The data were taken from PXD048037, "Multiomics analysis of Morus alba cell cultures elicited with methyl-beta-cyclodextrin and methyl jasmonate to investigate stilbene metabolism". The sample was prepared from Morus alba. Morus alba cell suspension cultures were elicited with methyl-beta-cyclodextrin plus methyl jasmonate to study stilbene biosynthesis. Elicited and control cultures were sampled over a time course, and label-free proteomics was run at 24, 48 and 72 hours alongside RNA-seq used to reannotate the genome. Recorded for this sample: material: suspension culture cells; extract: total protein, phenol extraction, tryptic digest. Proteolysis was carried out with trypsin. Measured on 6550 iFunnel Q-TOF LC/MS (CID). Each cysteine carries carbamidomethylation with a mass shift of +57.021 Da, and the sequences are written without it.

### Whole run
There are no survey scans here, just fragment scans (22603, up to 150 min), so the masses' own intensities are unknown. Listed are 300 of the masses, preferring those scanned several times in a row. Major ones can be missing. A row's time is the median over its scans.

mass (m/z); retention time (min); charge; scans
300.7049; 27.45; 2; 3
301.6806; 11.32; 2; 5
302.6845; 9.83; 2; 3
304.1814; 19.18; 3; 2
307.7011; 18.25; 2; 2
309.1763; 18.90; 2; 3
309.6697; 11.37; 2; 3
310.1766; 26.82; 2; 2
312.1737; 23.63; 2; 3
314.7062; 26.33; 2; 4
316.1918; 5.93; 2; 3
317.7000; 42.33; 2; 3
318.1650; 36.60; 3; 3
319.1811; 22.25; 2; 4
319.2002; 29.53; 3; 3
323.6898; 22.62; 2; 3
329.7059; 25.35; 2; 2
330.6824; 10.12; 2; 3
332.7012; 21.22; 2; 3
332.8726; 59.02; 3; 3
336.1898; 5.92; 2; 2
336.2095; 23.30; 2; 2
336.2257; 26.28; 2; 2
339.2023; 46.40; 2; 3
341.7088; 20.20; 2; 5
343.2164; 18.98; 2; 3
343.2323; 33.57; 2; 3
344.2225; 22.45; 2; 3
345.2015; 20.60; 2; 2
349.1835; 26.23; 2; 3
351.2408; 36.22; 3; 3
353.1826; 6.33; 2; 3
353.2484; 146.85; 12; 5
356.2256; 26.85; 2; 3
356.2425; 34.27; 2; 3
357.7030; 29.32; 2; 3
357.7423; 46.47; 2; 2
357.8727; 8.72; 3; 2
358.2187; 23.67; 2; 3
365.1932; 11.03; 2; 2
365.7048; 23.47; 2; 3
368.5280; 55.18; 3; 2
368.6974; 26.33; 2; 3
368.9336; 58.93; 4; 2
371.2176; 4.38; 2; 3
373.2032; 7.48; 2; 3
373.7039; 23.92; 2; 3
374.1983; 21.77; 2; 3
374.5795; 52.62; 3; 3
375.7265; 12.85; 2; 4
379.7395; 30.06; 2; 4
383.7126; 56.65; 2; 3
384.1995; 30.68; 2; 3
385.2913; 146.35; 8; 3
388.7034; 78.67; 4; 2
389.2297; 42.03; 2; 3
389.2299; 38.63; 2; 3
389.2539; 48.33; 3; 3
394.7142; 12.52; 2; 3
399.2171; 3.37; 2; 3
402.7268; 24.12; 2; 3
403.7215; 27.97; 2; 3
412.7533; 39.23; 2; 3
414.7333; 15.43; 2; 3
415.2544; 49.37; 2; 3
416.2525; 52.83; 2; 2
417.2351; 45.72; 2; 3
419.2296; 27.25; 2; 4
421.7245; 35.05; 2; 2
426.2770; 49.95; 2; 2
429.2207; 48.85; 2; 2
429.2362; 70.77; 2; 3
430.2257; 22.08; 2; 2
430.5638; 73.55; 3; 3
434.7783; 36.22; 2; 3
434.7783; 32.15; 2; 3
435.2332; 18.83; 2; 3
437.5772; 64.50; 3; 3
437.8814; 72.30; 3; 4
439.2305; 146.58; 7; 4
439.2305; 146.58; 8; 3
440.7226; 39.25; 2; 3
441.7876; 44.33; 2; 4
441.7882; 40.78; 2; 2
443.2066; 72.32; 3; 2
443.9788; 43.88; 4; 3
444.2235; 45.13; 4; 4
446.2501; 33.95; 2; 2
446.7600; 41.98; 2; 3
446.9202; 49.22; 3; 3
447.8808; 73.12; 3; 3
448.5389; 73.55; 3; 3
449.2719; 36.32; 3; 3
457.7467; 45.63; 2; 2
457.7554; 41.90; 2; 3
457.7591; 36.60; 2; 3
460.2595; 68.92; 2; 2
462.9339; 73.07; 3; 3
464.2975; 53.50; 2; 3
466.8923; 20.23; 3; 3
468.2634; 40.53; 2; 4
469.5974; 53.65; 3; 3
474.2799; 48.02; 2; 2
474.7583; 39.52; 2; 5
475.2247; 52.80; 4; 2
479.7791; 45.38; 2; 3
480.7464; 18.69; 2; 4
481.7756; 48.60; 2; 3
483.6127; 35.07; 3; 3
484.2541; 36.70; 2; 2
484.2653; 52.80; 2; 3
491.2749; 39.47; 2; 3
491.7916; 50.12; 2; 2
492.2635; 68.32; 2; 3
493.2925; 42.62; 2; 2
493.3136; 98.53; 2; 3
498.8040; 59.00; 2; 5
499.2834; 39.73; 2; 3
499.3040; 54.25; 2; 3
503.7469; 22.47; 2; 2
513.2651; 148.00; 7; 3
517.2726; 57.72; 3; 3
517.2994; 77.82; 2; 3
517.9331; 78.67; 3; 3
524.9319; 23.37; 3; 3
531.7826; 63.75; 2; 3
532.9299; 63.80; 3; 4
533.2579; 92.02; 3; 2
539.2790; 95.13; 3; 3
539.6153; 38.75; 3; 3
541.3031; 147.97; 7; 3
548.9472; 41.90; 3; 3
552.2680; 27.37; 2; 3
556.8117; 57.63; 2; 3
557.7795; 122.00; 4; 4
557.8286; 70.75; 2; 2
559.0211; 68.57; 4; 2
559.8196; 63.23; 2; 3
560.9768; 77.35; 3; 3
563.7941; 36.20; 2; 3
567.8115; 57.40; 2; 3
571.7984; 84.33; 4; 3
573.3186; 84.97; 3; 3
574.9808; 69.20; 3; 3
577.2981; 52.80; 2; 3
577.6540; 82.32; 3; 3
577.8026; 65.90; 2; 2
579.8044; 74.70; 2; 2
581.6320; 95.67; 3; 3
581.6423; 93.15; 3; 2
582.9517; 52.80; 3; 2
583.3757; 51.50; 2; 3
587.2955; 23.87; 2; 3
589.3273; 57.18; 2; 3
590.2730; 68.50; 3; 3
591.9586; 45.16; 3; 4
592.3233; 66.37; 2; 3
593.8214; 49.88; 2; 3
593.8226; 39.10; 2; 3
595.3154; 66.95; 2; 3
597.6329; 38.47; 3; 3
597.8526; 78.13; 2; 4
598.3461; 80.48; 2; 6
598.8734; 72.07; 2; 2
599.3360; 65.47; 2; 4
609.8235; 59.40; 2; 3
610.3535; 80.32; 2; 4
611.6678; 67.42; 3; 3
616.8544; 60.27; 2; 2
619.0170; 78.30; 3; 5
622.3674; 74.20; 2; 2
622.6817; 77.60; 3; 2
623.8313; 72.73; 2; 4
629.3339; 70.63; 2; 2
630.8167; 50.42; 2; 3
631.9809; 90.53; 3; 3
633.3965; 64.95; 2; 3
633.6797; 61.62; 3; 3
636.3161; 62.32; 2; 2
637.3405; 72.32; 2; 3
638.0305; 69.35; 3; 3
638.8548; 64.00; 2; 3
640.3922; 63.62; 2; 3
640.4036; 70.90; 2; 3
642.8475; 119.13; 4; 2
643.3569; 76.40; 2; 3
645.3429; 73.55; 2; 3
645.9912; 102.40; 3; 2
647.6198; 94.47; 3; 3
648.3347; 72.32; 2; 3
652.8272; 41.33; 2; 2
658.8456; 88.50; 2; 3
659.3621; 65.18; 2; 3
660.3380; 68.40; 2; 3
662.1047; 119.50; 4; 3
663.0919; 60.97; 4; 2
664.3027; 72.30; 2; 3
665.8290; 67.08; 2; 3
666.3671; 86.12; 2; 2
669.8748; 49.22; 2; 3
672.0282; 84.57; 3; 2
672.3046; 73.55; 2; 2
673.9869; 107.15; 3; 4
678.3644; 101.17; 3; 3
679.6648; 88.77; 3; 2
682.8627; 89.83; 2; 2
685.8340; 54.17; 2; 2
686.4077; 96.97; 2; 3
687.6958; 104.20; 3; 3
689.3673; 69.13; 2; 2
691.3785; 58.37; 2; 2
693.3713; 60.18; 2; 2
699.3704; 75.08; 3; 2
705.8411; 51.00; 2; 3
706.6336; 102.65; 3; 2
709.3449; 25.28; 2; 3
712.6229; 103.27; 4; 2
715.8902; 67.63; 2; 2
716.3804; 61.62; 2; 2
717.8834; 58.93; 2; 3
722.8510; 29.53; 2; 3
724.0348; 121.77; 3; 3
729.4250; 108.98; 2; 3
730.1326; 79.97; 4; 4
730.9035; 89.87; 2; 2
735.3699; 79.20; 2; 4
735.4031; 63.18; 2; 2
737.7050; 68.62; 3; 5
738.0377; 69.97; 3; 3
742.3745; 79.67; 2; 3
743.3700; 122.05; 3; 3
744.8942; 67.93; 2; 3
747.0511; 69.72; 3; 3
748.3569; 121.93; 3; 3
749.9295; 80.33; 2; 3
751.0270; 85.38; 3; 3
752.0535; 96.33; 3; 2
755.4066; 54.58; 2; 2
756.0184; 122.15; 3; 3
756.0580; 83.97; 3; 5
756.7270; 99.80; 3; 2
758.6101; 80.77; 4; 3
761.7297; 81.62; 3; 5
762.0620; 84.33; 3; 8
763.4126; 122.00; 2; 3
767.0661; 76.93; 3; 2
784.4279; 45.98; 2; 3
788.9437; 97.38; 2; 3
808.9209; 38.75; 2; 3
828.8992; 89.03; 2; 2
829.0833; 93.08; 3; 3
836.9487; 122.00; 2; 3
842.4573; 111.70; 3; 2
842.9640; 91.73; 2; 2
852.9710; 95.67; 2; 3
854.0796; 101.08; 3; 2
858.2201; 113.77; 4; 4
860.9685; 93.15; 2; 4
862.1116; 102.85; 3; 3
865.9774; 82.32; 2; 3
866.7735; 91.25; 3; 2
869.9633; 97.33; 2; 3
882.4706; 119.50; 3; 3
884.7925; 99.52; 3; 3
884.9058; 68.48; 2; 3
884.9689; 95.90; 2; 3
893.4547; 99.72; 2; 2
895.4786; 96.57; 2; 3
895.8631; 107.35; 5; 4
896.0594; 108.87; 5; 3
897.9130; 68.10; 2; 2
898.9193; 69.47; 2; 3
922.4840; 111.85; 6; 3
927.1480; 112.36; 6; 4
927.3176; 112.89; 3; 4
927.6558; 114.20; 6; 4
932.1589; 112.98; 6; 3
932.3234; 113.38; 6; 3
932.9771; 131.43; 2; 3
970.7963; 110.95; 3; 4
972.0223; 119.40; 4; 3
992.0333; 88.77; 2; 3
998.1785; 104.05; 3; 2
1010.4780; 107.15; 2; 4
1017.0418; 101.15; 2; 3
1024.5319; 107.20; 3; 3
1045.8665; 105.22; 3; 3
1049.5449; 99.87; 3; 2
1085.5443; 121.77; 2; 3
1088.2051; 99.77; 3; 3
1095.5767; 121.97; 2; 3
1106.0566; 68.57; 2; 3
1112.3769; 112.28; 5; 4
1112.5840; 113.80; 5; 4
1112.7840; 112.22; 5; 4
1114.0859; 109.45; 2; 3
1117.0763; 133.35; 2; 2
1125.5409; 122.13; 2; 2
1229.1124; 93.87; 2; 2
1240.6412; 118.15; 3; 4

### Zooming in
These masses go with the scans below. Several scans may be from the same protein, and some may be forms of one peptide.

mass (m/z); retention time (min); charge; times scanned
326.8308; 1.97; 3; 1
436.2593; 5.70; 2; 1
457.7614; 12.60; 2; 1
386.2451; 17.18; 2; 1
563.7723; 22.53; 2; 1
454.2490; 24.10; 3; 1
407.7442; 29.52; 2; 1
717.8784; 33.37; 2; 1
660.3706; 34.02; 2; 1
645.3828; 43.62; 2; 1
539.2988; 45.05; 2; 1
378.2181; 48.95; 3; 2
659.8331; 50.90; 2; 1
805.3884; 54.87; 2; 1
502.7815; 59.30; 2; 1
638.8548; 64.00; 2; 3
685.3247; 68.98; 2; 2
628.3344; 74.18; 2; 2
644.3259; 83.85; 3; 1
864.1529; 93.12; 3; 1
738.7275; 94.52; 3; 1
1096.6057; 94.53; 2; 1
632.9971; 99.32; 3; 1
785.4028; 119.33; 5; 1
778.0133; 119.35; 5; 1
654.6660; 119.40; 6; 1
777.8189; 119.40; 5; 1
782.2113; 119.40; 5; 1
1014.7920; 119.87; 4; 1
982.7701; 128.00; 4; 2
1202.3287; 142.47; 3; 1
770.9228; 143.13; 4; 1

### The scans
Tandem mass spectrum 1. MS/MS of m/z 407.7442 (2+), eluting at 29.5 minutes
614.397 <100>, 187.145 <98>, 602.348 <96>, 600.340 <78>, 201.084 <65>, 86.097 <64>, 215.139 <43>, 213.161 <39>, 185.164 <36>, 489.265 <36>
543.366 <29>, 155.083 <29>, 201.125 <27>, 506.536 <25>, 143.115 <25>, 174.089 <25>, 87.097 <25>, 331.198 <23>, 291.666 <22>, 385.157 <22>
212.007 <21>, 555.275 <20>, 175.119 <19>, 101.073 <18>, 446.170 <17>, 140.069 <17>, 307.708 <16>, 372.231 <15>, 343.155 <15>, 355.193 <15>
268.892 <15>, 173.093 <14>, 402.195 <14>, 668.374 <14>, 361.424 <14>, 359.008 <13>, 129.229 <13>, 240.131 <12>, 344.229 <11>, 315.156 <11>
Candidate peptides:
#1 AEAAILAR [likely]
#2 AEAIALAR [unlikely]
Protein: FRIGIDA-like protein (L484_027041, W9R1I7, Morus notabilis), if the peptide is right
Annotated peaks (best match): 86.097 [Imm-L/I] | 173.093 [a2] | 175.119 [y1] | 201.084 [b2] | 307.708 [y6++] | 343.155 [b4] | 372.231 [y7++] | 543.366 [y5] | 614.397 [y6]

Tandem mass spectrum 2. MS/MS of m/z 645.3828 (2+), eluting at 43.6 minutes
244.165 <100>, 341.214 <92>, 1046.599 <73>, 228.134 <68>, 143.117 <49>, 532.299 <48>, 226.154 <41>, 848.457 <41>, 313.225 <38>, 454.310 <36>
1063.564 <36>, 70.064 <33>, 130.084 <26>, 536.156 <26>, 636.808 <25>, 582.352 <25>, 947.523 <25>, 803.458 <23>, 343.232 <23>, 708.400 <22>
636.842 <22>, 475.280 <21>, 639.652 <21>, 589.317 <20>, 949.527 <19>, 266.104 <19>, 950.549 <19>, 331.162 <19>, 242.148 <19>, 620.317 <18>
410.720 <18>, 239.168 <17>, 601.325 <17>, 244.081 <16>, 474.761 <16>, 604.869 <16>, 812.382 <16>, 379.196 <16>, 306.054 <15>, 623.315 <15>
Candidate peptides:
#1 LGAVLQHEVVPK [confident]
Protein: Mitochondrial outer membrane protein porin 2 (L484_009397, W9RIY9, Morus notabilis)
Annotated peaks: 70.064 [Imm-P] | 130.084 [y1-NH3] | 143.117 [a2] | 226.154 [y2-H2O] | 228.134 [int GAV] | 242.148 [b3] | 244.165 [y2] | 341.214 [b4] | 343.232 [y3] | 475.280 [y8++] | 582.352 [b6] | 708.400 [y6] | 848.457 [b8] | 947.523 [b9] | 949.527 [y8] | 1046.599 [b10]

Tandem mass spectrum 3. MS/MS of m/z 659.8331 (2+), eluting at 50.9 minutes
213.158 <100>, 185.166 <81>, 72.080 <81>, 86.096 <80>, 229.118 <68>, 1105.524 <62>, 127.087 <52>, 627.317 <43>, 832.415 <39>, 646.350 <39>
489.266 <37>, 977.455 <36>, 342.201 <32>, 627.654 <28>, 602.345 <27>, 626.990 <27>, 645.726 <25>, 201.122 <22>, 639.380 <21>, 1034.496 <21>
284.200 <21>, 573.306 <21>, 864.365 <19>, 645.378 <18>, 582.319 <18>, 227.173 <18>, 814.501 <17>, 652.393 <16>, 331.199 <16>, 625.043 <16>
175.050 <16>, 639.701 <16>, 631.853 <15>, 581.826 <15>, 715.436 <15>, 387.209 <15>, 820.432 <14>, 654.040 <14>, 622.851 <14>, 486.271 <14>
Candidate peptides:
#1 DLLLDDEAASTR [probable]
Protein: Nuclear pore glycoprotein p62 (L484_021801, W9QHK9, Morus notabilis)
Annotated peaks: 86.096 [Imm-L/I] | 201.122 [a2] | 229.118 [b2] | 342.201 [b3] | 864.365 [y8] | 977.455 [y9]

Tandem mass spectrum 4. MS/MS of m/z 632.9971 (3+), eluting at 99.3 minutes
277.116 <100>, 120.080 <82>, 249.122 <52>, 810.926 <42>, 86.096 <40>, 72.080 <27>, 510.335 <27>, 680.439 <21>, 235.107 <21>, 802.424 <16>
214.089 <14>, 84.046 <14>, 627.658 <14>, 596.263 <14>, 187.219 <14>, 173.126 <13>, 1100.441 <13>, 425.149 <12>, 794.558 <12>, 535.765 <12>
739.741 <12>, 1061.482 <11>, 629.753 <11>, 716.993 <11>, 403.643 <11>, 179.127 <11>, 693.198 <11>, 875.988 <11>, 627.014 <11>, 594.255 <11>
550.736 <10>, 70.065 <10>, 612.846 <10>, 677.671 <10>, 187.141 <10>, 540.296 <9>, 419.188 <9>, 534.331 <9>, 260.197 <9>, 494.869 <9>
Candidate peptides:
#1 FETFSFEETVAVLHLK [probable]
Protein: Late embryogenesis abundant protein Lea14-A (L484_020339, W9RF40, Morus notabilis)
Annotated peaks: 72.080 [Imm-V] | 86.096 [Imm-L/I] | 120.080 [Imm-F] | 235.107 [int FS] | 249.122 [a2] | 260.197 [y2] | 277.116 [b2] | 510.335 [y4] | 594.255 [b5-H2O] | 680.439 [y6] | 810.926 [y14++] | 1100.441 [b9-H2O]

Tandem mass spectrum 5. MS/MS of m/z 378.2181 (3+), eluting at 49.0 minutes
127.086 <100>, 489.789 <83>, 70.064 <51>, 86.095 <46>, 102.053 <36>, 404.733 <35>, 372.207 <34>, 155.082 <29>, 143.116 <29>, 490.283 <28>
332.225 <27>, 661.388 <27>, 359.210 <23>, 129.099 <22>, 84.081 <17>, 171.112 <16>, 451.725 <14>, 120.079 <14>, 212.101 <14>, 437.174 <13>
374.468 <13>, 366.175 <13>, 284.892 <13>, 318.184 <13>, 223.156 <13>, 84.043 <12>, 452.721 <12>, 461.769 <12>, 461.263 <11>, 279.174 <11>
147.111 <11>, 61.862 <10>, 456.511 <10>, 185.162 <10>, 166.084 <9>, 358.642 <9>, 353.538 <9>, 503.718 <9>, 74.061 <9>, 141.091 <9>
Candidate peptides:
#1 GPGLFSEIGKK [confident]
Protein: Mitochondrial outer membrane protein porin 2 (L484_009397, W9RIY9, Morus notabilis)
Annotated peaks: 70.064 [Imm-P] | 74.061 [y1++] | 84.081 [Imm-K-NH3] | 86.095 [Imm-L/I] | 120.079 [Imm-F] | 127.086 [a2] | 147.111 [y1] | 155.082 [b2] | 171.112 [int GL] | 212.101 [b3] | 223.156 [y4++] | 279.174 [y5-NH3++] | 318.184 [int GLF] | 332.225 [y3] | 359.210 [y10+++] | 372.207 [precursor-H2O+++] | 404.733 [y7++] | 489.789 [y9++] | 661.388 [y6]

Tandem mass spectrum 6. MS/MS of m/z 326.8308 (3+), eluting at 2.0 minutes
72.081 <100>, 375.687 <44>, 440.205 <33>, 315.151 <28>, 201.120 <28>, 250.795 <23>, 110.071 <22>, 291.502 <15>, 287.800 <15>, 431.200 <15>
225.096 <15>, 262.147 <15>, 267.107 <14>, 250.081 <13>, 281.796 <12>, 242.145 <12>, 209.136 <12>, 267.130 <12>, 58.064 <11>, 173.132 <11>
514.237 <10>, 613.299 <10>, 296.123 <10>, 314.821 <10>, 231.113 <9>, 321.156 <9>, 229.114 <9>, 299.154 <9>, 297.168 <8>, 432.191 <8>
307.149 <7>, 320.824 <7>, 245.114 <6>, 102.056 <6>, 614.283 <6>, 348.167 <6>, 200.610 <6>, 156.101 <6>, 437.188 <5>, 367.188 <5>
Candidate peptides:
#1 VEHVDHSR [confident]
Protein: monodehydroascorbate reductase (NADH) (L484_013778, W9QI51, Morus notabilis)
Annotated peaks: 72.081 [Imm-V] | 102.056 [Imm-E] | 110.071 [Imm-H] | 201.120 [a2] | 225.096 [int HS] | 262.147 [y2] | 267.107 [int EH] | 320.824 [precursor-H2O+++] | 321.156 [precursor-NH3+++] | 348.167 [b3-H2O] | 375.687 [y6++] | 431.200 [y7-H2O++] | 440.205 [y7++] | 514.237 [y4] | 613.299 [y5]

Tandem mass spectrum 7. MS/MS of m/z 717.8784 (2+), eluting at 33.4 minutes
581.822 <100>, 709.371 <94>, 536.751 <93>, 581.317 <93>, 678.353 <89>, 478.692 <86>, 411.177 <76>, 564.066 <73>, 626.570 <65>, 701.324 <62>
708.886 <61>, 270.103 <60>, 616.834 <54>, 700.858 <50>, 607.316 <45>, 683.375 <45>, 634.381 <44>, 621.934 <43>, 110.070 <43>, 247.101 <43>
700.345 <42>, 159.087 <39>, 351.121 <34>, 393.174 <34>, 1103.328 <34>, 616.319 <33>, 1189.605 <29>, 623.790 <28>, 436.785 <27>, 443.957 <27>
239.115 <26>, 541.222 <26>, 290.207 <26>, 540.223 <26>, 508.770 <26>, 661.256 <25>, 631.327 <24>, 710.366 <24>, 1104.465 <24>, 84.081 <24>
Candidate peptides:
#1 WSHELVNHSVVK [possible]
Annotated peaks: 84.081 [Imm-K-NH3] | 110.070 [Imm-H] | 393.174 [b3-H2O] | 411.177 [b3] | 536.751 [b9-H2O++] | 540.223 [b4] | 581.317 [y10++] | 581.822 [y10++ iso1] | 616.319 [y11-NH3++] | 683.375 [y6] | 708.886 [precursor-H2O++] | 709.371 [precursor-NH3++]

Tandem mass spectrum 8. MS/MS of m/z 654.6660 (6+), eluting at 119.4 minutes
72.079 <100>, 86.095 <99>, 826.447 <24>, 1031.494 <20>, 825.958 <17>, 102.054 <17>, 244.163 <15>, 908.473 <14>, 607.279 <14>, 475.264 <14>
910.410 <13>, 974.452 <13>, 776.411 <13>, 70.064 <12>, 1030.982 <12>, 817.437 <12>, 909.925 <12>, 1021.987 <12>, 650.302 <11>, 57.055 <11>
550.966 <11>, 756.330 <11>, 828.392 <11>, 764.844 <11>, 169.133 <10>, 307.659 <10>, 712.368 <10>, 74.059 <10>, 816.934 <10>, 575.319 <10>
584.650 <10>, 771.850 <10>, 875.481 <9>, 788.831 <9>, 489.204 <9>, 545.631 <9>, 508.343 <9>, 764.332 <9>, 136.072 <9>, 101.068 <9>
Candidate peptides:
#1 VPVLVHHDKPLAESQVILEYIDETWENYPILPK and a calcium ion in place of two protons (+37.947 Da), position not fixed by the fragments [possible]
Protein: glutathione transferase (L484_023664, W9RGX0, Morus notabilis), if the peptide is right
Annotated peaks: 70.064 [Imm-P] | 72.079 [Imm-V] | 74.059 [y1++] | 86.095 [Imm-L/I] | 102.054 [Imm-E] | 169.133 [a2] | 244.163 [y2] | 508.343 [b5] | 550.966 [b15+++] | 771.850 [y12++] | 816.934 [b15-H2O++] | 817.437 [b15-NH3++] | 825.958 [b15++] | 828.392 [y13++] | 875.481 [b16++] | 909.925 [y14++] | 974.452 [y15++] | 1021.987 [y16-H2O++] | 1030.982 [y16++]

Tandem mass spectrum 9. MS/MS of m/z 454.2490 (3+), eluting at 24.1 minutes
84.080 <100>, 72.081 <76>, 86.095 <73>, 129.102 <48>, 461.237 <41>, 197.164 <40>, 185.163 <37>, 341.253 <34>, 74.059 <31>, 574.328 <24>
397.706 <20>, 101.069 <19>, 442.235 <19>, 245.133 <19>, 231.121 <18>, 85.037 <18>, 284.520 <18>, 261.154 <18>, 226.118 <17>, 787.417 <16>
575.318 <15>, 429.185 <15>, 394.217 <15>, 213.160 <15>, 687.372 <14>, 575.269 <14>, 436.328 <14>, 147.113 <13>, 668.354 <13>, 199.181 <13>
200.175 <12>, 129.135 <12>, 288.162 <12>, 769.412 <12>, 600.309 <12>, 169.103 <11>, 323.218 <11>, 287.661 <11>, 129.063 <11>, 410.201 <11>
Candidate peptides:
#1 VLKDETTLAENK [confident]
Protein: Ubiquitin receptor RAD23 (L484_004410, W9SKK2, Morus notabilis)
Annotated peaks: 72.081 [Imm-V] | 74.059 [y1++] | 84.080 [Imm-K-NH3] | 86.095 [Imm-L/I] | 129.102 [y1-H2O] | 147.113 [y1] | 185.163 [a2] | 213.160 [b2] | 231.121 [y4++] | 261.154 [y2] | 287.661 [y5++] | 341.253 [b3] | 394.217 [b7++] | 442.235 [b8-NH3++] | 461.237 [y4] | 574.328 [y5] | 668.354 [b6-H2O] | 769.412 [b7-H2O] | 787.417 [b7]

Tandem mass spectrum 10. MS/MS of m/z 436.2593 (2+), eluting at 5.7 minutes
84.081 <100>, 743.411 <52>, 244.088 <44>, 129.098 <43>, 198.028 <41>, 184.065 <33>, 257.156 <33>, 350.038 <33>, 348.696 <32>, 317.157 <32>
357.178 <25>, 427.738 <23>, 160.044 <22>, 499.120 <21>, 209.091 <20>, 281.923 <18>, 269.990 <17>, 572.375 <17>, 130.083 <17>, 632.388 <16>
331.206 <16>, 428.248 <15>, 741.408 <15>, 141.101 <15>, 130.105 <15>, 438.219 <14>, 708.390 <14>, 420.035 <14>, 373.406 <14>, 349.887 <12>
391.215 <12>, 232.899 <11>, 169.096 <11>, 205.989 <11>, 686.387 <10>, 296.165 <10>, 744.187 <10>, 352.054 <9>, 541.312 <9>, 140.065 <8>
Candidate peptides:
#1 KGNAAVGVR [probable]
Protein: Proteasome subunit alpha type (L484_026660, W9SKJ6, Morus notabilis)
Annotated peaks: 84.081 [Imm-K-NH3] | 169.096 [b2-NH3] | 331.206 [y3] | 427.738 [precursor-NH3++] | 541.312 [b6] | 686.387 [y7] | 743.411 [y8]

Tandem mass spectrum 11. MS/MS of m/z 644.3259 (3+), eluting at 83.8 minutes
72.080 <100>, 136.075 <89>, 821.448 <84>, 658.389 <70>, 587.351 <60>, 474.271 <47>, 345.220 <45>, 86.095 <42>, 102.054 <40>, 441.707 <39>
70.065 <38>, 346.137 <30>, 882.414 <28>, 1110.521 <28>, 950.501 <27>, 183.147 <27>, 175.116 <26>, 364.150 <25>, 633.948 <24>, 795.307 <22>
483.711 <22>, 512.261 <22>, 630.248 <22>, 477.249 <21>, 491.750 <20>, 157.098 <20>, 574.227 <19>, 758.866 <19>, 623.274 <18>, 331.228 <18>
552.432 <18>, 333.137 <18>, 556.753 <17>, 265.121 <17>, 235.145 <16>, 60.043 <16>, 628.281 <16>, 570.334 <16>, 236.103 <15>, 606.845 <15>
Candidate peptides:
#1 SPDGHLFQVEYALEAVR [confident]
Protein: Proteasome subunit alpha type (L484_026660, W9SKJ6, Morus notabilis)
Annotated peaks: 60.043 [a1] | 70.065 [Imm-P] | 72.080 [Imm-V] | 86.095 [Imm-L/I] | 102.054 [Imm-E] | 136.075 [Imm-Y] | 157.098 [a2] | 175.116 [y1] | 345.220 [y3] | 346.137 [int EYA-H2O] | 364.150 [int EYA] | 441.707 [b8++] | 474.271 [y4] | 570.334 [y5-NH3] | 587.351 [y5] | 628.281 [b11-H2O++] | 658.389 [y6] | 821.448 [y7] | 882.414 [b8] | 950.501 [y8] | 1110.521 [b10]

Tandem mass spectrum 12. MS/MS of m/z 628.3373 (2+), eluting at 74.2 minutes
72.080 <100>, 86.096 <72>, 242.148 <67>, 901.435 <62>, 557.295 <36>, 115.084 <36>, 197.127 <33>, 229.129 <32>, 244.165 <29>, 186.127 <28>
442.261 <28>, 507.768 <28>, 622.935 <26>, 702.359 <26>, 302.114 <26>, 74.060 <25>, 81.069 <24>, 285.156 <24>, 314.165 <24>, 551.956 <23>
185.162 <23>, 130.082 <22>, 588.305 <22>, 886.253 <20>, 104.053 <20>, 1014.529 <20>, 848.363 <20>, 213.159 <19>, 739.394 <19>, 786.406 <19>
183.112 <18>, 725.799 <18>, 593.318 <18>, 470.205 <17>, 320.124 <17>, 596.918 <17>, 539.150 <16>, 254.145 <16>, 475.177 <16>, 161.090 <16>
Candidate peptides: unidentified

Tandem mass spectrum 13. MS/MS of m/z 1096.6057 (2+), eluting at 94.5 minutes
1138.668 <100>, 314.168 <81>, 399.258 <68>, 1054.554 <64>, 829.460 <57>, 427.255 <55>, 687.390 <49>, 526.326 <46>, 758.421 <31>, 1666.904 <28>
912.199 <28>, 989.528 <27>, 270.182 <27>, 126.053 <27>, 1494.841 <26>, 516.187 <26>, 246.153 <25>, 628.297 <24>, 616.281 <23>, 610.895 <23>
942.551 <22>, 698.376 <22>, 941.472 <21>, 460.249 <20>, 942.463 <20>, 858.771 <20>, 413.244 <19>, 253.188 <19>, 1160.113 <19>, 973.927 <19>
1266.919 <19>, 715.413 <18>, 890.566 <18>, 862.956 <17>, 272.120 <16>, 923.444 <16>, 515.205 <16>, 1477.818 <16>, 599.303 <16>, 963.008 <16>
Candidate peptides:
#1 VVDLVGDQDIPVIAAGGIVDAR [confident]
Protein: Putative nitronate monooxygenase (L484_010808, W9SAP4, Morus notabilis)
Annotated peaks: 246.153 [y2] | 270.182 [int LVG] | 314.168 [b3] | 427.255 [b4] | 460.249 [y4] | 526.326 [b5] | 687.390 [y7] | 698.376 [b7] | 758.421 [y8] | 829.460 [y9] | 923.444 [b9-H2O] | 941.472 [b9] | 942.551 [y10] | 1054.554 [b10] | 1138.668 [y12] | 1477.818 [y15-NH3] | 1494.841 [y15] | 1666.904 [y17]

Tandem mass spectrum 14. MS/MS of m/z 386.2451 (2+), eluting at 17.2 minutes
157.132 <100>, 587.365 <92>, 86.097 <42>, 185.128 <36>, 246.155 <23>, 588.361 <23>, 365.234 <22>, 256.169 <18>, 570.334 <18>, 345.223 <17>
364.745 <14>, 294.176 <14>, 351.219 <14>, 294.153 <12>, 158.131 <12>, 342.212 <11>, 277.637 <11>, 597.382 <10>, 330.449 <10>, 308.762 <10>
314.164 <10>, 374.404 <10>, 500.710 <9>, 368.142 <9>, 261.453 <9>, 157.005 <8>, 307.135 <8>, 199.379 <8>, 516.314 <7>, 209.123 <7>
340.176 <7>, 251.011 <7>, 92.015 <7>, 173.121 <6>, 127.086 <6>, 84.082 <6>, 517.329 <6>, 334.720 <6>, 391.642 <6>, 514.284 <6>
Candidate peptides:
#1 AIAK(carb)VAR [probable]
Protein: monodehydroascorbate reductase (NADH) (L484_013778, W9QI51, Morus notabilis)
Annotated peaks: 86.097 [Imm-L/I] | 157.132 [a2] | 185.128 [b2] | 246.155 [y2] | 256.169 [b3] | 342.212 [y6-NH3++] | 345.223 [y3] | 570.334 [y5-NH3] | 587.365 [y5] | 597.382 [b6]

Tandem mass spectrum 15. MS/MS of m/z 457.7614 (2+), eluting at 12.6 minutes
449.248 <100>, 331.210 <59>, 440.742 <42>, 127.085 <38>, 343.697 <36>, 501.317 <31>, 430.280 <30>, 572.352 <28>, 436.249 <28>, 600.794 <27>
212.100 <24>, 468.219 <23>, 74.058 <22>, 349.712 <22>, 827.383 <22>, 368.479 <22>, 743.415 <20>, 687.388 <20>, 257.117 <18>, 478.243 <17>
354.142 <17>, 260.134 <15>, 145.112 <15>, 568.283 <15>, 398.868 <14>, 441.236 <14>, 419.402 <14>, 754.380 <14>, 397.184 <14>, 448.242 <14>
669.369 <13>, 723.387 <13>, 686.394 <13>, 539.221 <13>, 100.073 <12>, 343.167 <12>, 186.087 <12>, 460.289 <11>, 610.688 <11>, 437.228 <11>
Compared with scan 10, this peptide measures about 43.00 Da heavier. Recurring here: scan 10's y3, y7 and y8.
Candidate peptides:
#1 K(carb)GNAAVGVR [probable]
#2 (carb)-KGNAAVGVR [unlikely]
Protein: Proteasome subunit alpha type (L484_026660, W9SKJ6, Morus notabilis)
Annotated peaks (best match): 186.087 [int NA] | 212.100 [b2-NH3] | 331.210 [y3] | 343.167 [b3] | 343.697 [y7++] | 397.184 [b4-NH3] | 430.280 [y4] | 449.248 [precursor-NH3++] | 468.219 [b5-NH3] | 501.317 [y5] | 572.352 [y6] | 669.369 [y7-NH3] | 686.394 [y7] | 723.387 [b8-NH3] | 743.415 [y8]

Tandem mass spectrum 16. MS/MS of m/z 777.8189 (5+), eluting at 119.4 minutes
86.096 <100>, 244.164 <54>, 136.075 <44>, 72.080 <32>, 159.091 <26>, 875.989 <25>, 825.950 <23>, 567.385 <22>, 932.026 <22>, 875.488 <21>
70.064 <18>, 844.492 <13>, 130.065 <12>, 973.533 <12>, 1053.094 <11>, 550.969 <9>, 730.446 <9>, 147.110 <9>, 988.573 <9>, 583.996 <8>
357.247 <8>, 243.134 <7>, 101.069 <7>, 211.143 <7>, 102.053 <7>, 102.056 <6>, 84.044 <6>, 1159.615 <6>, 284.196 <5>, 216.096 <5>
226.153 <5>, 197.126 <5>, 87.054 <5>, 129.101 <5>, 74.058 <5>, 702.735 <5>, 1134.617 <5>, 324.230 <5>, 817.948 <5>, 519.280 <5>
Candidate peptides:
#1 VPVLVHHDKPLAESQVILEYIDETWENYPILPK [probable]
Protein: glutathione transferase (L484_023664, W9RGX0, Morus notabilis)
Annotated peaks: 70.064 [Imm-P] | 72.080 [Imm-V] | 74.058 [Imm-T] | 84.044 [Imm-E-H2O] | 86.096 [Imm-L/I] | 87.054 [Imm-N] | 101.069 [Imm-Q] | 102.056 [Imm-E] | 129.101 [y1-H2O] | 136.075 [Imm-Y] | 147.110 [y1] | 159.091 [Imm-W] | 197.126 [b2] | 211.143 [int PL] | 216.096 [int SQ] | 226.153 [y2-H2O] | 243.134 [int LE] | 244.164 [y2] | 284.196 [y5++] | 324.230 [int PIL] | 357.247 [y3] | 519.280 [int ILEY] | 550.969 [b15+++] | 567.385 [y5] | 583.996 [b16+++] | 730.446 [y6] | 825.950 [b15++] | 844.492 [y7] | 875.488 [b16++] | 875.989 [b16++ iso1] | 932.026 [b17++] | 973.533 [y8] | 988.573 [b18++] | 1053.094 [b19++] | 1134.617 [b20++] | 1159.615 [y9]

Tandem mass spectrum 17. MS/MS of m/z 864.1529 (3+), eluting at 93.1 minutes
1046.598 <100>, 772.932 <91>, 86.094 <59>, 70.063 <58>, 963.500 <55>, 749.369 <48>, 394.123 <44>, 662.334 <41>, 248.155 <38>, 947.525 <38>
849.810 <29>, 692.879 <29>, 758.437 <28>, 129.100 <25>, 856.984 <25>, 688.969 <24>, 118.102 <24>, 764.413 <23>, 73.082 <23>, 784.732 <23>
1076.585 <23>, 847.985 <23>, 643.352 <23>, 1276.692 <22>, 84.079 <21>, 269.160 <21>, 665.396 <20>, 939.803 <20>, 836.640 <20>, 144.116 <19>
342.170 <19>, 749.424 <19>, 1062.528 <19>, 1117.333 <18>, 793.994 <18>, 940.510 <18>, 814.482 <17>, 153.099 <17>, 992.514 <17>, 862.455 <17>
Candidate peptides:
#1 LGAVLQHEVVPK(carb)SLLTISGEIDTK [possible]
Protein: Mitochondrial outer membrane protein porin 2 (L484_009397, W9RIY9, Morus notabilis), if the peptide is right
Annotated peaks: 70.063 [Imm-P] | 86.094 [Imm-L/I] | 153.099 [b2-H2O] | 269.160 [int PK(carb)] | 662.334 [y6] | 692.879 [b13-NH3++] | 749.369 [y7] | 749.424 [b14-NH3++] | 764.413 [y14-NH3++] | 772.932 [y14++] | 814.482 [b15++] | 862.455 [y8] | 947.525 [b9] | 963.500 [y9] | 1046.598 [b10] | 1076.585 [y10] | 1276.692 [y12]

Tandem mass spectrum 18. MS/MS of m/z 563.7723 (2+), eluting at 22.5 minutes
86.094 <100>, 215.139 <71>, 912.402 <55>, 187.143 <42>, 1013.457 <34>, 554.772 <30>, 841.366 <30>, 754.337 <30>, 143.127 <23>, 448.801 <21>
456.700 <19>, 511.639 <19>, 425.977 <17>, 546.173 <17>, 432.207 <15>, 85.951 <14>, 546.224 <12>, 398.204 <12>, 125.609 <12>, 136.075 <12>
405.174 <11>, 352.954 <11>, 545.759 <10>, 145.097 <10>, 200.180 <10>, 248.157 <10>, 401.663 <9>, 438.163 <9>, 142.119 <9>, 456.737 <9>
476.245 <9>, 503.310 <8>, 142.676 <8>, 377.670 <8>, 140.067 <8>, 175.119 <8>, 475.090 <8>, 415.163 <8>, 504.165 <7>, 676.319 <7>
Candidate peptides:
#1 LTASYDTAER [confident]
Protein: Maltase (L484_025925, W9RFL8, Morus notabilis)
Annotated peaks: 86.094 [Imm-L/I] | 136.075 [Imm-Y] | 175.119 [y1] | 187.143 [a2] | 215.139 [b2] | 377.670 [y6++] | 456.700 [y8++] | 476.245 [y4] | 754.337 [y6] | 841.366 [y7] | 912.402 [y8] | 1013.457 [y9]

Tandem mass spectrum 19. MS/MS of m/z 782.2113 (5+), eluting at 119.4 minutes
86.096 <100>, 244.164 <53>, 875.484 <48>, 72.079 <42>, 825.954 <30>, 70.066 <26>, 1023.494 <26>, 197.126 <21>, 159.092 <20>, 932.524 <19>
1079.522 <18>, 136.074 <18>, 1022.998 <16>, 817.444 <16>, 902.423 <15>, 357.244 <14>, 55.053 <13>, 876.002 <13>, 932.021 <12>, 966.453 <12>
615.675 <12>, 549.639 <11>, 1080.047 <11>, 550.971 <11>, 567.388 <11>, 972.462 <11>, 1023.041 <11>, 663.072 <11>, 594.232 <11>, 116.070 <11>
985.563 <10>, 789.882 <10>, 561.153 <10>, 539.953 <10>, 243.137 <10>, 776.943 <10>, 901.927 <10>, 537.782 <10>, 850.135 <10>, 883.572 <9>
Candidate peptides:
#1 VPVLVHHDKPLAESQVILEYIDETWENYPILPK with a sodium ion in place of a proton (+21.982 Da); the site is not settled [possible]
Protein: glutathione transferase (L484_023664, W9RGX0, Morus notabilis), if the peptide is right
Annotated peaks: 70.066 [Imm-P] | 72.079 [Imm-V] | 86.096 [Imm-L/I] | 136.074 [Imm-Y] | 159.092 [Imm-W] | 197.126 [b2] | 244.164 [y2] | 357.244 [y3] | 550.971 [b15+++] | 567.388 [y5] | 817.444 [b15-NH3++] | 825.954 [b15++] | 875.484 [b16++] | 901.927 [y14++] | 902.423 [y14++ iso1] | 932.021 [b17++] | 932.524 [b17++ iso1] | 966.453 [y15++] | 1022.998 [y16++] | 1023.494 [y16++ iso1] | 1079.522 [y17++]

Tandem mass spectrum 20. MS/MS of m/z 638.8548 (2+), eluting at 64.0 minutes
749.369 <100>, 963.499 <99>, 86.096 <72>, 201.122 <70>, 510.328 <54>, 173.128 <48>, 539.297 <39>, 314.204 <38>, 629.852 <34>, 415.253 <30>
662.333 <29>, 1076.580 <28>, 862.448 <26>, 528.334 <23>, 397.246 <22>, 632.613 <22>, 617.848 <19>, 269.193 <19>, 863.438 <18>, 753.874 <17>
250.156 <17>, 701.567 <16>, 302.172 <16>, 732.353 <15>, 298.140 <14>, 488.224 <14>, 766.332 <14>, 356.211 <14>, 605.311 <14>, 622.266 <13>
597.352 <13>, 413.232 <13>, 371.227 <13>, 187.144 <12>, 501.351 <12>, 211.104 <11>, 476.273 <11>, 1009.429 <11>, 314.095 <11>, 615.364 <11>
Candidate peptides:
#1 SLLTISGEIDTK [confident]
Protein: Mitochondrial outer membrane protein porin 2 (L484_009397, W9RIY9, Morus notabilis)
Annotated peaks: 86.096 [Imm-L/I] | 173.128 [a2] | 201.122 [b2] | 302.172 [int TIS] | 314.204 [b3] | 397.246 [b4-H2O] | 415.253 [b4] | 476.273 [y4] | 510.328 [b5-H2O] | 528.334 [b5] | 597.352 [b6-H2O] | 605.311 [y5] | 615.364 [b6] | 629.852 [precursor-H2O++] | 662.333 [y6] | 749.369 [y7] | 862.448 [y8] | 963.499 [y9] | 1076.580 [y10]

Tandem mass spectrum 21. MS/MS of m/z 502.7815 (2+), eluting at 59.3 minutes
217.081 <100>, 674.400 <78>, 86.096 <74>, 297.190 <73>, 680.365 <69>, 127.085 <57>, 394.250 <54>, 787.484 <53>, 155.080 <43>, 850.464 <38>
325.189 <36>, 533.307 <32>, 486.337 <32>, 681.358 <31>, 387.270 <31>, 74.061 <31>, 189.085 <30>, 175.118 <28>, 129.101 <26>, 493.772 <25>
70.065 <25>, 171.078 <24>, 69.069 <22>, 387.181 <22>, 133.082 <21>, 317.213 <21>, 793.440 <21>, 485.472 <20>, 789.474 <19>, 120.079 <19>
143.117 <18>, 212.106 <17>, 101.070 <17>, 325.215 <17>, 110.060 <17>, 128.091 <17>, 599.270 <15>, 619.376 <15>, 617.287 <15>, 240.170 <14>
Candidate peptides:
#1 GPGLFSEIGK [possible]
#2 TDIGMVVIR via the M+1 peak [unlikely]
Protein: Mitochondrial outer membrane protein porin 2 (L484_009397, W9RIY9, Morus notabilis), if the peptide is right
Annotated peaks (best match): 70.065 [Imm-P] | 86.096 [Imm-L/I] | 120.079 [Imm-F] | 127.085 [a2] | 129.101 [y1-H2O] | 155.080 [b2] | 212.106 [b3] | 297.190 [a4] | 317.213 [y3] | 325.189 [b4] | 493.772 [precursor-H2O++] | 680.365 [y6] | 793.440 [y7] | 850.464 [y8]

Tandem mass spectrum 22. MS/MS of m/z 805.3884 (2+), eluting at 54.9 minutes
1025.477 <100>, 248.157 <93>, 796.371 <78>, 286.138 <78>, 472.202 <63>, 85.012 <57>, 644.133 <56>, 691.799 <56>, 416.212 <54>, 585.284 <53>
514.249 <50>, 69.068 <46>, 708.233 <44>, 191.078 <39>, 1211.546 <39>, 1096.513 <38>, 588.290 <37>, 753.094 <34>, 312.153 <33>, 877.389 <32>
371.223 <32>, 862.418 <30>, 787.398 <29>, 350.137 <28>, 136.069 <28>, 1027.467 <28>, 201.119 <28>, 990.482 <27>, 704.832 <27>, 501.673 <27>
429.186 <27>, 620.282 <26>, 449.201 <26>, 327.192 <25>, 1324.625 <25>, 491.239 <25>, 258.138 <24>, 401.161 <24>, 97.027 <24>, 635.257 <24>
Candidate peptides:
#1 IGDLDAYEIEGGETK [confident]
Protein: ATP synthase subunit gamma, mitochondrial (L484_007110, W9RZL6, Morus notabilis)
Annotated peaks: 248.157 [y2] | 286.138 [b3] | 416.212 [y4-H2O] | 491.239 [y5] | 514.249 [b5] | 585.284 [b6] | 620.282 [y6] | 796.371 [precursor-H2O++] | 862.418 [y8] | 877.389 [b8] | 990.482 [b9] | 1025.477 [y9] | 1096.513 [y10] | 1211.546 [y11] | 1324.625 [y12]

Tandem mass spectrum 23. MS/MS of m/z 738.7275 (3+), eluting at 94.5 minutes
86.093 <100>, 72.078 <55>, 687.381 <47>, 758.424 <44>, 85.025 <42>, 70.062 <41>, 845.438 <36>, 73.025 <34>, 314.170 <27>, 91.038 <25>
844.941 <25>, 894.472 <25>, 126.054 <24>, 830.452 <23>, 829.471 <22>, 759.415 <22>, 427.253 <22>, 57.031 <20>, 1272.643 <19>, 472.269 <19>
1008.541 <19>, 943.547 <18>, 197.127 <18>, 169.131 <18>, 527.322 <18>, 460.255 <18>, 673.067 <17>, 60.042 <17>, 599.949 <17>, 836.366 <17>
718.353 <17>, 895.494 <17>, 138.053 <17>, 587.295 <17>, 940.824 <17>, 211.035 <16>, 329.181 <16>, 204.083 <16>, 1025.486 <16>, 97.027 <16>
Candidate peptides:
#1 VVDLVGDQDIPVIAAGGIVDAR with a sodium ion in place of a proton (+21.982 Da) (unlocalised) [possible]
Protein: Putative nitronate monooxygenase (L484_010808, W9SAP4, Morus notabilis), if the peptide is right
Annotated peaks: 72.078 [Imm-V] | 314.170 [b3] | 427.253 [b4] | 460.255 [y4] | 687.381 [y7] | 758.424 [y8] | 829.471 [y9] | 844.941 [y17++] | 845.438 [y17++ iso1] | 894.472 [y18++] | 1008.541 [y20++] | 1272.643 [b12]

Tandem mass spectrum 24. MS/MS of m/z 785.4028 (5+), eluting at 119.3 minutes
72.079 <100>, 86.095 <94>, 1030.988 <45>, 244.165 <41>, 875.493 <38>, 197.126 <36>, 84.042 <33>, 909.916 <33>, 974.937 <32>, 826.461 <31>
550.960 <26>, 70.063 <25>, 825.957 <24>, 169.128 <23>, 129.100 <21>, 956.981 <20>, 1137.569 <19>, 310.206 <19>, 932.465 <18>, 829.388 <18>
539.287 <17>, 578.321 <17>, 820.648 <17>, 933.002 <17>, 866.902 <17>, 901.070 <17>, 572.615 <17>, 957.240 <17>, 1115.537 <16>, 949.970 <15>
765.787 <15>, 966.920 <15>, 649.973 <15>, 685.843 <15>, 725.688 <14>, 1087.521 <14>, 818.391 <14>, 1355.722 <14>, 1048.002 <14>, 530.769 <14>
Candidate peptides:
#1 VPVLVHHDKPLAESQVILEYIDETWENYPILPK + a calcium ion in place of two protons (+37.947 Da) (site open) [possible]
Protein: glutathione transferase (L484_023664, W9RGX0, Morus notabilis), if the peptide is right
Annotated peaks: 70.063 [Imm-P] | 72.079 [Imm-V] | 86.095 [Imm-L/I] | 129.100 [y1-H2O] | 197.126 [b2] | 244.165 [y2] | 550.960 [b15+++] | 825.957 [b15++] | 826.461 [b15++ iso1] | 875.493 [b16++] | 909.916 [y14++] | 1030.988 [y16++] | 1087.521 [y17++]

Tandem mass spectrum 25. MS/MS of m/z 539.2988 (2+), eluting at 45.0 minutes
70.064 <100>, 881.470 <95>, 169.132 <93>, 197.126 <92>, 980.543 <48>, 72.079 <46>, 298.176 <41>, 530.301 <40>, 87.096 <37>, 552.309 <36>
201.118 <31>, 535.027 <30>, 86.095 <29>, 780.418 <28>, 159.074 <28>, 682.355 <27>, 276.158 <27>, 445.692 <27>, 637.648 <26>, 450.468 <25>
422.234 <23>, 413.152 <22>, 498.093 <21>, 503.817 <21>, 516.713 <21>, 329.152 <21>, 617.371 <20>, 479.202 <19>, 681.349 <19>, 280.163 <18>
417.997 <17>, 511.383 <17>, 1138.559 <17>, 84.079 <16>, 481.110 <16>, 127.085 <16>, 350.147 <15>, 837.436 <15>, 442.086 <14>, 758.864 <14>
Candidate peptides:
#1 PVTVEYITR [confident]
Protein: Proteasome subunit alpha type (L484_026660, W9SKJ6, Morus notabilis)
Annotated peaks: 70.064 [Imm-P] | 72.079 [Imm-V] | 86.095 [Imm-L/I] | 169.132 [a2] | 197.126 [b2] | 280.163 [b3-H2O] | 298.176 [b3] | 552.309 [y4] | 681.349 [y5] | 780.418 [y6] | 881.470 [y7] | 980.543 [y8]

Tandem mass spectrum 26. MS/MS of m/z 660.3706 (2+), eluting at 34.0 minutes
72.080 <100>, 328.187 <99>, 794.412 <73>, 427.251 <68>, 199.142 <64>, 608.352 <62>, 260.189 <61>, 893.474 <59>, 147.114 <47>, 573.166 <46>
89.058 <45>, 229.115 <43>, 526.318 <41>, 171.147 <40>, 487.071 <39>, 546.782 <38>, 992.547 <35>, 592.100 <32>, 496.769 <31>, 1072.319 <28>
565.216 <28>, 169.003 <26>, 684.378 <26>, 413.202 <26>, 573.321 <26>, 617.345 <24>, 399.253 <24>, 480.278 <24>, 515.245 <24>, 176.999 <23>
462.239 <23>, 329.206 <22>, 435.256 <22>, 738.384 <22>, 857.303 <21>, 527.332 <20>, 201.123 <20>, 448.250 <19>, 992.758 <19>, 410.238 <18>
Candidate peptides:
#1 VVEVVGEPAGVHK [confident]
Protein: Poly(RC)-binding protein 1 (L484_024555, W9RHP7, Morus notabilis)
Annotated peaks: 72.080 [Imm-V] | 147.114 [y1] | 171.147 [a2] | 199.142 [b2] | 201.123 [int VE-CO] | 229.115 [int VE] | 328.187 [b3] | 427.251 [b4] | 496.769 [y10++] | 526.318 [b5] | 608.352 [y6] | 794.412 [y8] | 893.474 [y9] | 992.547 [y10]

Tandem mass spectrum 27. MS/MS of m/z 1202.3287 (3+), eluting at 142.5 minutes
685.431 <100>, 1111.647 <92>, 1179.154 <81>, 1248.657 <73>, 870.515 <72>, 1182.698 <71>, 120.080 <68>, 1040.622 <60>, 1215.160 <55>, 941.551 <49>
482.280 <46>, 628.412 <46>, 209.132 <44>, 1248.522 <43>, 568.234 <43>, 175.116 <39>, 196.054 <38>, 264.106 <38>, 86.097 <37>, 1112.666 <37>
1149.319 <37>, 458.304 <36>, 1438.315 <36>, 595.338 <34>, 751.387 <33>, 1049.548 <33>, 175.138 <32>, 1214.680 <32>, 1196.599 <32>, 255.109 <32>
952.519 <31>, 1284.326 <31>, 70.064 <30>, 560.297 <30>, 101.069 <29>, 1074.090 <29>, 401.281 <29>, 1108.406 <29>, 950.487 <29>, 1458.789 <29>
Candidate peptides:
#1 GILGFEYGIVQAPLGPDISGPELVAAVANAGGLGLLR [probable]
Protein: Putative nitronate monooxygenase (L484_010808, W9SAP4, Morus notabilis)
Annotated peaks: 70.064 [Imm-P] | 86.097 [Imm-L/I] | 120.080 [Imm-F] | 175.116 [y1] | 401.281 [y3] | 458.304 [y4] | 628.412 [y6] | 685.431 [y7] | 870.515 [y9] | 941.551 [y10] | 950.487 [b9] | 1040.622 [y11] | 1049.548 [b10] | 1074.090 [y23++] | 1111.647 [y12] | 1179.154 [y25++] | 1182.698 [y13] | 1214.680 [y26++] | 1248.657 [b12] | 1458.789 [b14]

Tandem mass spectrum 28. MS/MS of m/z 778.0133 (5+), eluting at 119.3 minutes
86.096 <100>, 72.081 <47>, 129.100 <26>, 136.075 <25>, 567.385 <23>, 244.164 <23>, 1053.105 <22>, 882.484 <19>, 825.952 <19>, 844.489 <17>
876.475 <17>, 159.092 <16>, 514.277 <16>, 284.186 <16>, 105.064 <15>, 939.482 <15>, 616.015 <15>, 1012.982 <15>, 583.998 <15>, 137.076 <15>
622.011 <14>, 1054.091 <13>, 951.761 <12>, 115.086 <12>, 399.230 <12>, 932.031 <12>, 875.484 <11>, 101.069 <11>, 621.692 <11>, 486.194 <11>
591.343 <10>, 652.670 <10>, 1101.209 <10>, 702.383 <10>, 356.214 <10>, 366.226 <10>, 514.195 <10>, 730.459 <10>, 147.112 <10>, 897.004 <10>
Candidate peptides:
#1 VPVLVHHDKPLAESQVILEYIDETWENYPILPK via the M+1 peak [likely]
#2 VPVLVHHDKPLAESQVILEYIDETWEN(deam)YPILPK [unlikely]
Protein: glutathione transferase (L484_023664, W9RGX0, Morus notabilis), if the peptide is right
Annotated peaks (best match): 72.081 [Imm-V] | 86.096 [Imm-L/I] | 136.075 [Imm-Y] | 147.112 [y1] | 159.092 [Imm-W] | 244.164 [y2] | 567.385 [y5] | 583.998 [b16+++] | 621.692 [b17+++] | 702.383 [b19+++] | 730.459 [y6] | 825.952 [b15++] | 844.489 [y7] | 875.484 [b16++] | 932.031 [b17++] | 1053.105 [b19++]

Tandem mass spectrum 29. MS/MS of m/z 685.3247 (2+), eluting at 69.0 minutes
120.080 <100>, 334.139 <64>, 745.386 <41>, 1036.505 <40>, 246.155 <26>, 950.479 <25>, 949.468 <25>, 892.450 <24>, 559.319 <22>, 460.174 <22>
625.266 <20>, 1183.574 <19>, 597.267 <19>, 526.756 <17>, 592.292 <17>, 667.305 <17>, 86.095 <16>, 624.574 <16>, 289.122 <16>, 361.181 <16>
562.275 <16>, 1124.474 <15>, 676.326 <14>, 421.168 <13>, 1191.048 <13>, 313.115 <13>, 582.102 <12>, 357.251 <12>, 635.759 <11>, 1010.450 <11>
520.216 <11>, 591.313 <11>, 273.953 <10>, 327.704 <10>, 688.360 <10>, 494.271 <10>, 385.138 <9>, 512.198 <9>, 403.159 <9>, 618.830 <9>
Candidate peptides:
#1 DAFSGFGEVVDAR [confident]
Protein: Glycine-rich RNA-binding protein 2 (L484_002067, W9R7J8, Morus notabilis)
Annotated peaks: 120.080 [Imm-F] | 246.155 [y2] | 334.139 [b3] | 361.181 [y3] | 403.159 [b4-H2O] | 421.168 [b4] | 460.174 [b5-H2O] | 559.319 [y5] | 592.292 [y11++] | 597.267 [a6] | 625.266 [b6] | 676.326 [precursor-H2O++] | 688.360 [y6] | 745.386 [y7] | 892.450 [y8] | 949.468 [y9] | 950.479 [y9 iso1] | 1036.505 [y10] | 1124.474 [b11] | 1183.574 [y11]

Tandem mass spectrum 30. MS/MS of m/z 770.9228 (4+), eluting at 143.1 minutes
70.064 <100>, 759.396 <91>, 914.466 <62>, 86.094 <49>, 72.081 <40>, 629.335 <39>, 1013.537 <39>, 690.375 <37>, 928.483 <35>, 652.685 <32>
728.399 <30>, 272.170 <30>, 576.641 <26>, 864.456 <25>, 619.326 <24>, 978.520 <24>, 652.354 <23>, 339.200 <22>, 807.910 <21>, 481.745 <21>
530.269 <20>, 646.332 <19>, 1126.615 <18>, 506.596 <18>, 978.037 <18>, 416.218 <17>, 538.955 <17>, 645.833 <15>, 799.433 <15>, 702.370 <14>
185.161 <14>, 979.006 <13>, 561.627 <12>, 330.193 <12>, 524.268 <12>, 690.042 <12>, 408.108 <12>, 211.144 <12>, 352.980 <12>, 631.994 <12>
Candidate peptides:
#1 HAM(ox)EIIHLLTDLNPIQVIVDAVVNSGPR [confident]
Protein: 40S ribosomal protein S5 (L484_012437, W9RQK6, Morus notabilis)
Annotated peaks: 70.064 [Imm-P] | 72.081 [Imm-V] | 86.094 [Imm-L/I] | 211.144 [int PI] | 272.170 [y2] | 339.200 [int PIQ] | 416.218 [y4] | 506.596 [b13+++] | 530.269 [y5] | 538.955 [b14+++] | 576.641 [b15+++] | 619.326 [b16+++] | 629.335 [y6] | 645.833 [b11++] | 646.332 [b11++ iso1] | 652.354 [b17+++] | 652.685 [b17+++ iso1] | 690.042 [b18+++] | 702.370 [b12++] | 728.399 [y7] | 759.396 [b13++] | 799.433 [y8] | 807.910 [b14++] | 864.456 [b15++] | 914.466 [y9] | 928.483 [b16++] | 978.037 [b17++] | 1013.537 [y10] | 1126.615 [y11]

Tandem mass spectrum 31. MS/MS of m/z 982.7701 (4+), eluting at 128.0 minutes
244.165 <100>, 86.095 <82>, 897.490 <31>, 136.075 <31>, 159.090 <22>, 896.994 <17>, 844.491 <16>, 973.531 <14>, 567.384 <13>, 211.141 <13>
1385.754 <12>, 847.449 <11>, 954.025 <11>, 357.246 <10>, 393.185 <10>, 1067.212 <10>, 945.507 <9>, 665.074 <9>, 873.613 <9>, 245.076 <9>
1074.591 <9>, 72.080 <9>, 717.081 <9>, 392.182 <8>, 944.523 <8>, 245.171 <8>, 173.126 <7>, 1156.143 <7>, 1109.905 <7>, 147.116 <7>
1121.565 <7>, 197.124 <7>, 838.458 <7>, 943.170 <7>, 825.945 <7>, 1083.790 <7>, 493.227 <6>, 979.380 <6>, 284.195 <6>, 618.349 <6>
Candidate peptides:
#1 VPVLVHHDK(carb)PLAESQVILEYIDETWENYPILPK [unlikely]
Protein: glutathione transferase (L484_023664, W9RGX0, Morus notabilis), if the peptide is right
Annotated peaks: 72.080 [Imm-V] | 86.095 [Imm-L/I] | 136.075 [Imm-Y] | 159.090 [Imm-W] | 211.141 [int PL] | 244.165 [y2] | 245.076 [int DE] | 284.195 [y5++] | 357.246 [y3] | 392.182 [int YID] | 567.384 [y5] | 844.491 [y7] | 847.449 [b15++] | 896.994 [b16++] | 897.490 [b8] | 944.523 [b17-H2O++] | 973.531 [y8] | 1074.591 [b19++]

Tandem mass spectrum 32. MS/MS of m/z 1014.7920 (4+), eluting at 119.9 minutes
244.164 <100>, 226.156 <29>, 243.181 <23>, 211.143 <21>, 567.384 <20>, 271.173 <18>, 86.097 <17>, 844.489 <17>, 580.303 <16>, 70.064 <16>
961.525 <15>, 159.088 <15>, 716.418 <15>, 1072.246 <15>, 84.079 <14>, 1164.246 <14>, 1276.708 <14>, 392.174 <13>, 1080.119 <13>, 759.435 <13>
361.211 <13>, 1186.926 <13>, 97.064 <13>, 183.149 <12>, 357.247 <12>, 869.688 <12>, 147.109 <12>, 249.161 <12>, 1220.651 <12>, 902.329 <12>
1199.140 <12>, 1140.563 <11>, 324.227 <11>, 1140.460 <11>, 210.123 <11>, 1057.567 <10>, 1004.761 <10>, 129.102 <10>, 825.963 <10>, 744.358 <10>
Candidate peptides:
#1 K(carb)VPVLVHHDKPLAESQVILEYIDETWENYPILPK [unlikely]
#2 KVPVLVHHDK(carb)PLAESQVILEYIDETWENYPILPK [unlikely]
Protein: glutathione transferase (L484_023664, W9RGX0, Morus notabilis), if the peptide is right
Annotated peaks (best match): 70.064 [Imm-P] | 84.079 [Imm-K-NH3] | 86.097 [Imm-L/I] | 129.102 [y1-H2O] | 147.109 [y1] | 183.149 [int PL-CO] | 211.143 [int PL] | 243.181 [a2] | 244.164 [y2] | 271.173 [b2] | 324.227 [int PIL] | 357.247 [y3] | 567.384 [y5] | 580.303 [y9++] | 716.418 [b19+++] | 744.358 [y12-NH3++] | 759.435 [b20+++] | 844.489 [y7] | 1276.708 [b22++]

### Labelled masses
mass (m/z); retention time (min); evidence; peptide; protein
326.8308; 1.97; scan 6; VEHVDHSR; monodehydroascorbate reductase (NADH) (W9QI51)
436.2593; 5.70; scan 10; KGNAAVGVR; Proteasome subunit alpha type (W9SKJ6)
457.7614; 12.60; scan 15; K(carb)GNAAVGVR (site uncertain); Proteasome subunit alpha type (W9SKJ6)
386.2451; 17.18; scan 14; AIAK(carb)VAR; monodehydroascorbate reductase (NADH) (W9QI51)
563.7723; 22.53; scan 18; LTASYDTAER; Maltase (W9RFL8)
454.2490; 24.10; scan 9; VLKDETTLAENK; Ubiquitin receptor RAD23 (W9SKK2)
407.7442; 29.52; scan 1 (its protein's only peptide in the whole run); AEAAILAR (uncertain); FRIGIDA-like protein (W9R1I7), if the peptide is right (rests on one peptide)
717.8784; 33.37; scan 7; WSHELVNHSVVK (only a guess); -
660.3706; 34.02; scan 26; VVEVVGEPAGVHK; Poly(RC)-binding protein 1 (W9RHP7)
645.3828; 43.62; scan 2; LGAVLQHEVVPK; Mitochondrial outer membrane protein porin 2 (W9RIY9)
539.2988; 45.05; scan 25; PVTVEYITR; Proteasome subunit alpha type (W9SKJ6)
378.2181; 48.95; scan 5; GPGLFSEIGKK; Mitochondrial outer membrane protein porin 2 (W9RIY9)
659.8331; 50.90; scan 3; DLLLDDEAASTR; Nuclear pore glycoprotein p62 (W9QHK9)
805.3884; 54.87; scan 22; IGDLDAYEIEGGETK; ATP synthase subunit gamma, mitochondrial (W9RZL6)
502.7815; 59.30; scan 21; GPGLFSEIGK (uncertain); Mitochondrial outer membrane protein porin 2 (W9RIY9), if the peptide is right
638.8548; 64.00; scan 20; SLLTISGEIDTK; Mitochondrial outer membrane protein porin 2 (W9RIY9)
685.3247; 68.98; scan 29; DAFSGFGEVVDAR; Glycine-rich RNA-binding protein 2 (W9R7J8)
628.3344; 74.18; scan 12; unlabelled; -
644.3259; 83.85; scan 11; SPDGHLFQVEYALEAVR; Proteasome subunit alpha type (W9SKJ6)
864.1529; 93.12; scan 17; LGAVLQHEVVPK(carb)SLLTISGEIDTK (only a guess); Mitochondrial outer membrane protein porin 2 (W9RIY9), if the peptide is right
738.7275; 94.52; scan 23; VVDLVGDQDIPVIAAGGIVDAR with a sodium ion in place of a proton (+21.982 Da) (unlocalised) (only a guess); Putative nitronate monooxygenase (W9SAP4), if the peptide is right
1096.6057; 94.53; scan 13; VVDLVGDQDIPVIAAGGIVDAR; Putative nitronate monooxygenase (W9SAP4)
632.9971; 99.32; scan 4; FETFSFEETVAVLHLK; Late embryogenesis abundant protein Lea14-A (W9RF40)
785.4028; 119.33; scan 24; VPVLVHHDKPLAESQVILEYIDETWENYPILPK + a calcium ion in place of two protons (+37.947 Da) (site open) (only a guess); glutathione transferase (W9RGX0), if the peptide is right
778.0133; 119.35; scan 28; VPVLVHHDKPLAESQVILEYIDETWENYPILPK via the M+1 peak (uncertain); glutathione transferase (W9RGX0), if the peptide is right
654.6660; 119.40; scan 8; VPVLVHHDKPLAESQVILEYIDETWENYPILPK with a calcium ion in place of two protons (+37.947 Da) (unlocalised) (only a guess); glutathione transferase (W9RGX0), if the peptide is right
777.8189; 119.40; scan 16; VPVLVHHDKPLAESQVILEYIDETWENYPILPK; glutathione transferase (W9RGX0)
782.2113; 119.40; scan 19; VPVLVHHDKPLAESQVILEYIDETWENYPILPK plus a sodium ion in place of a proton (+21.982 Da), site not determined (only a guess); glutathione transferase (W9RGX0), if the peptide is right
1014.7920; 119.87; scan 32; K(carb)VPVLVHHDKPLAESQVILEYIDETWENYPILPK (only a guess); glutathione transferase (W9RGX0), if the peptide is right
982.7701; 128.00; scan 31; VPVLVHHDK(carb)PLAESQVILEYIDETWENYPILPK (only a guess); glutathione transferase (W9RGX0), if the peptide is right
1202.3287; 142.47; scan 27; GILGFEYGIVQAPLGPDISGPELVAAVANAGGLGLLR; Putative nitronate monooxygenase (W9SAP4)
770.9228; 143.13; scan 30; HAM(ox)EIIHLLTDLNPIQVIVDAVVNSGPR; 40S ribosomal protein S5 (W9RQK6)

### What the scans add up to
- Scans 2, 5 and 20: 3 peptides of Mitochondrial outer membrane protein porin 2 (L484_009397, W9RIY9, Morus notabilis). These scans cover residues 4-14 and 237-260 of its 276 residues. Scans 17 and 21 may belong here too.
- Scans 6 and 14: 2 peptides of monodehydroascorbate reductase (NADH) (L484_013778, W9QI51, Morus notabilis). These scans cover residues 312-319 and 434-440 of its 462 residues.
- Scans 10, 11, 15 and 25: 3 peptides of Proteasome subunit alpha type (L484_026660, W9SKJ6, Morus notabilis). These scans cover residues 12-37 and 102-110 of its 239 residues.
- Scans 13 and 27: 2 peptides of Putative nitronate monooxygenase (L484_010808, W9SAP4, Morus notabilis). These scans cover residues 5-41 and 158-179 of its 332 residues. Scan 23 may belong here too.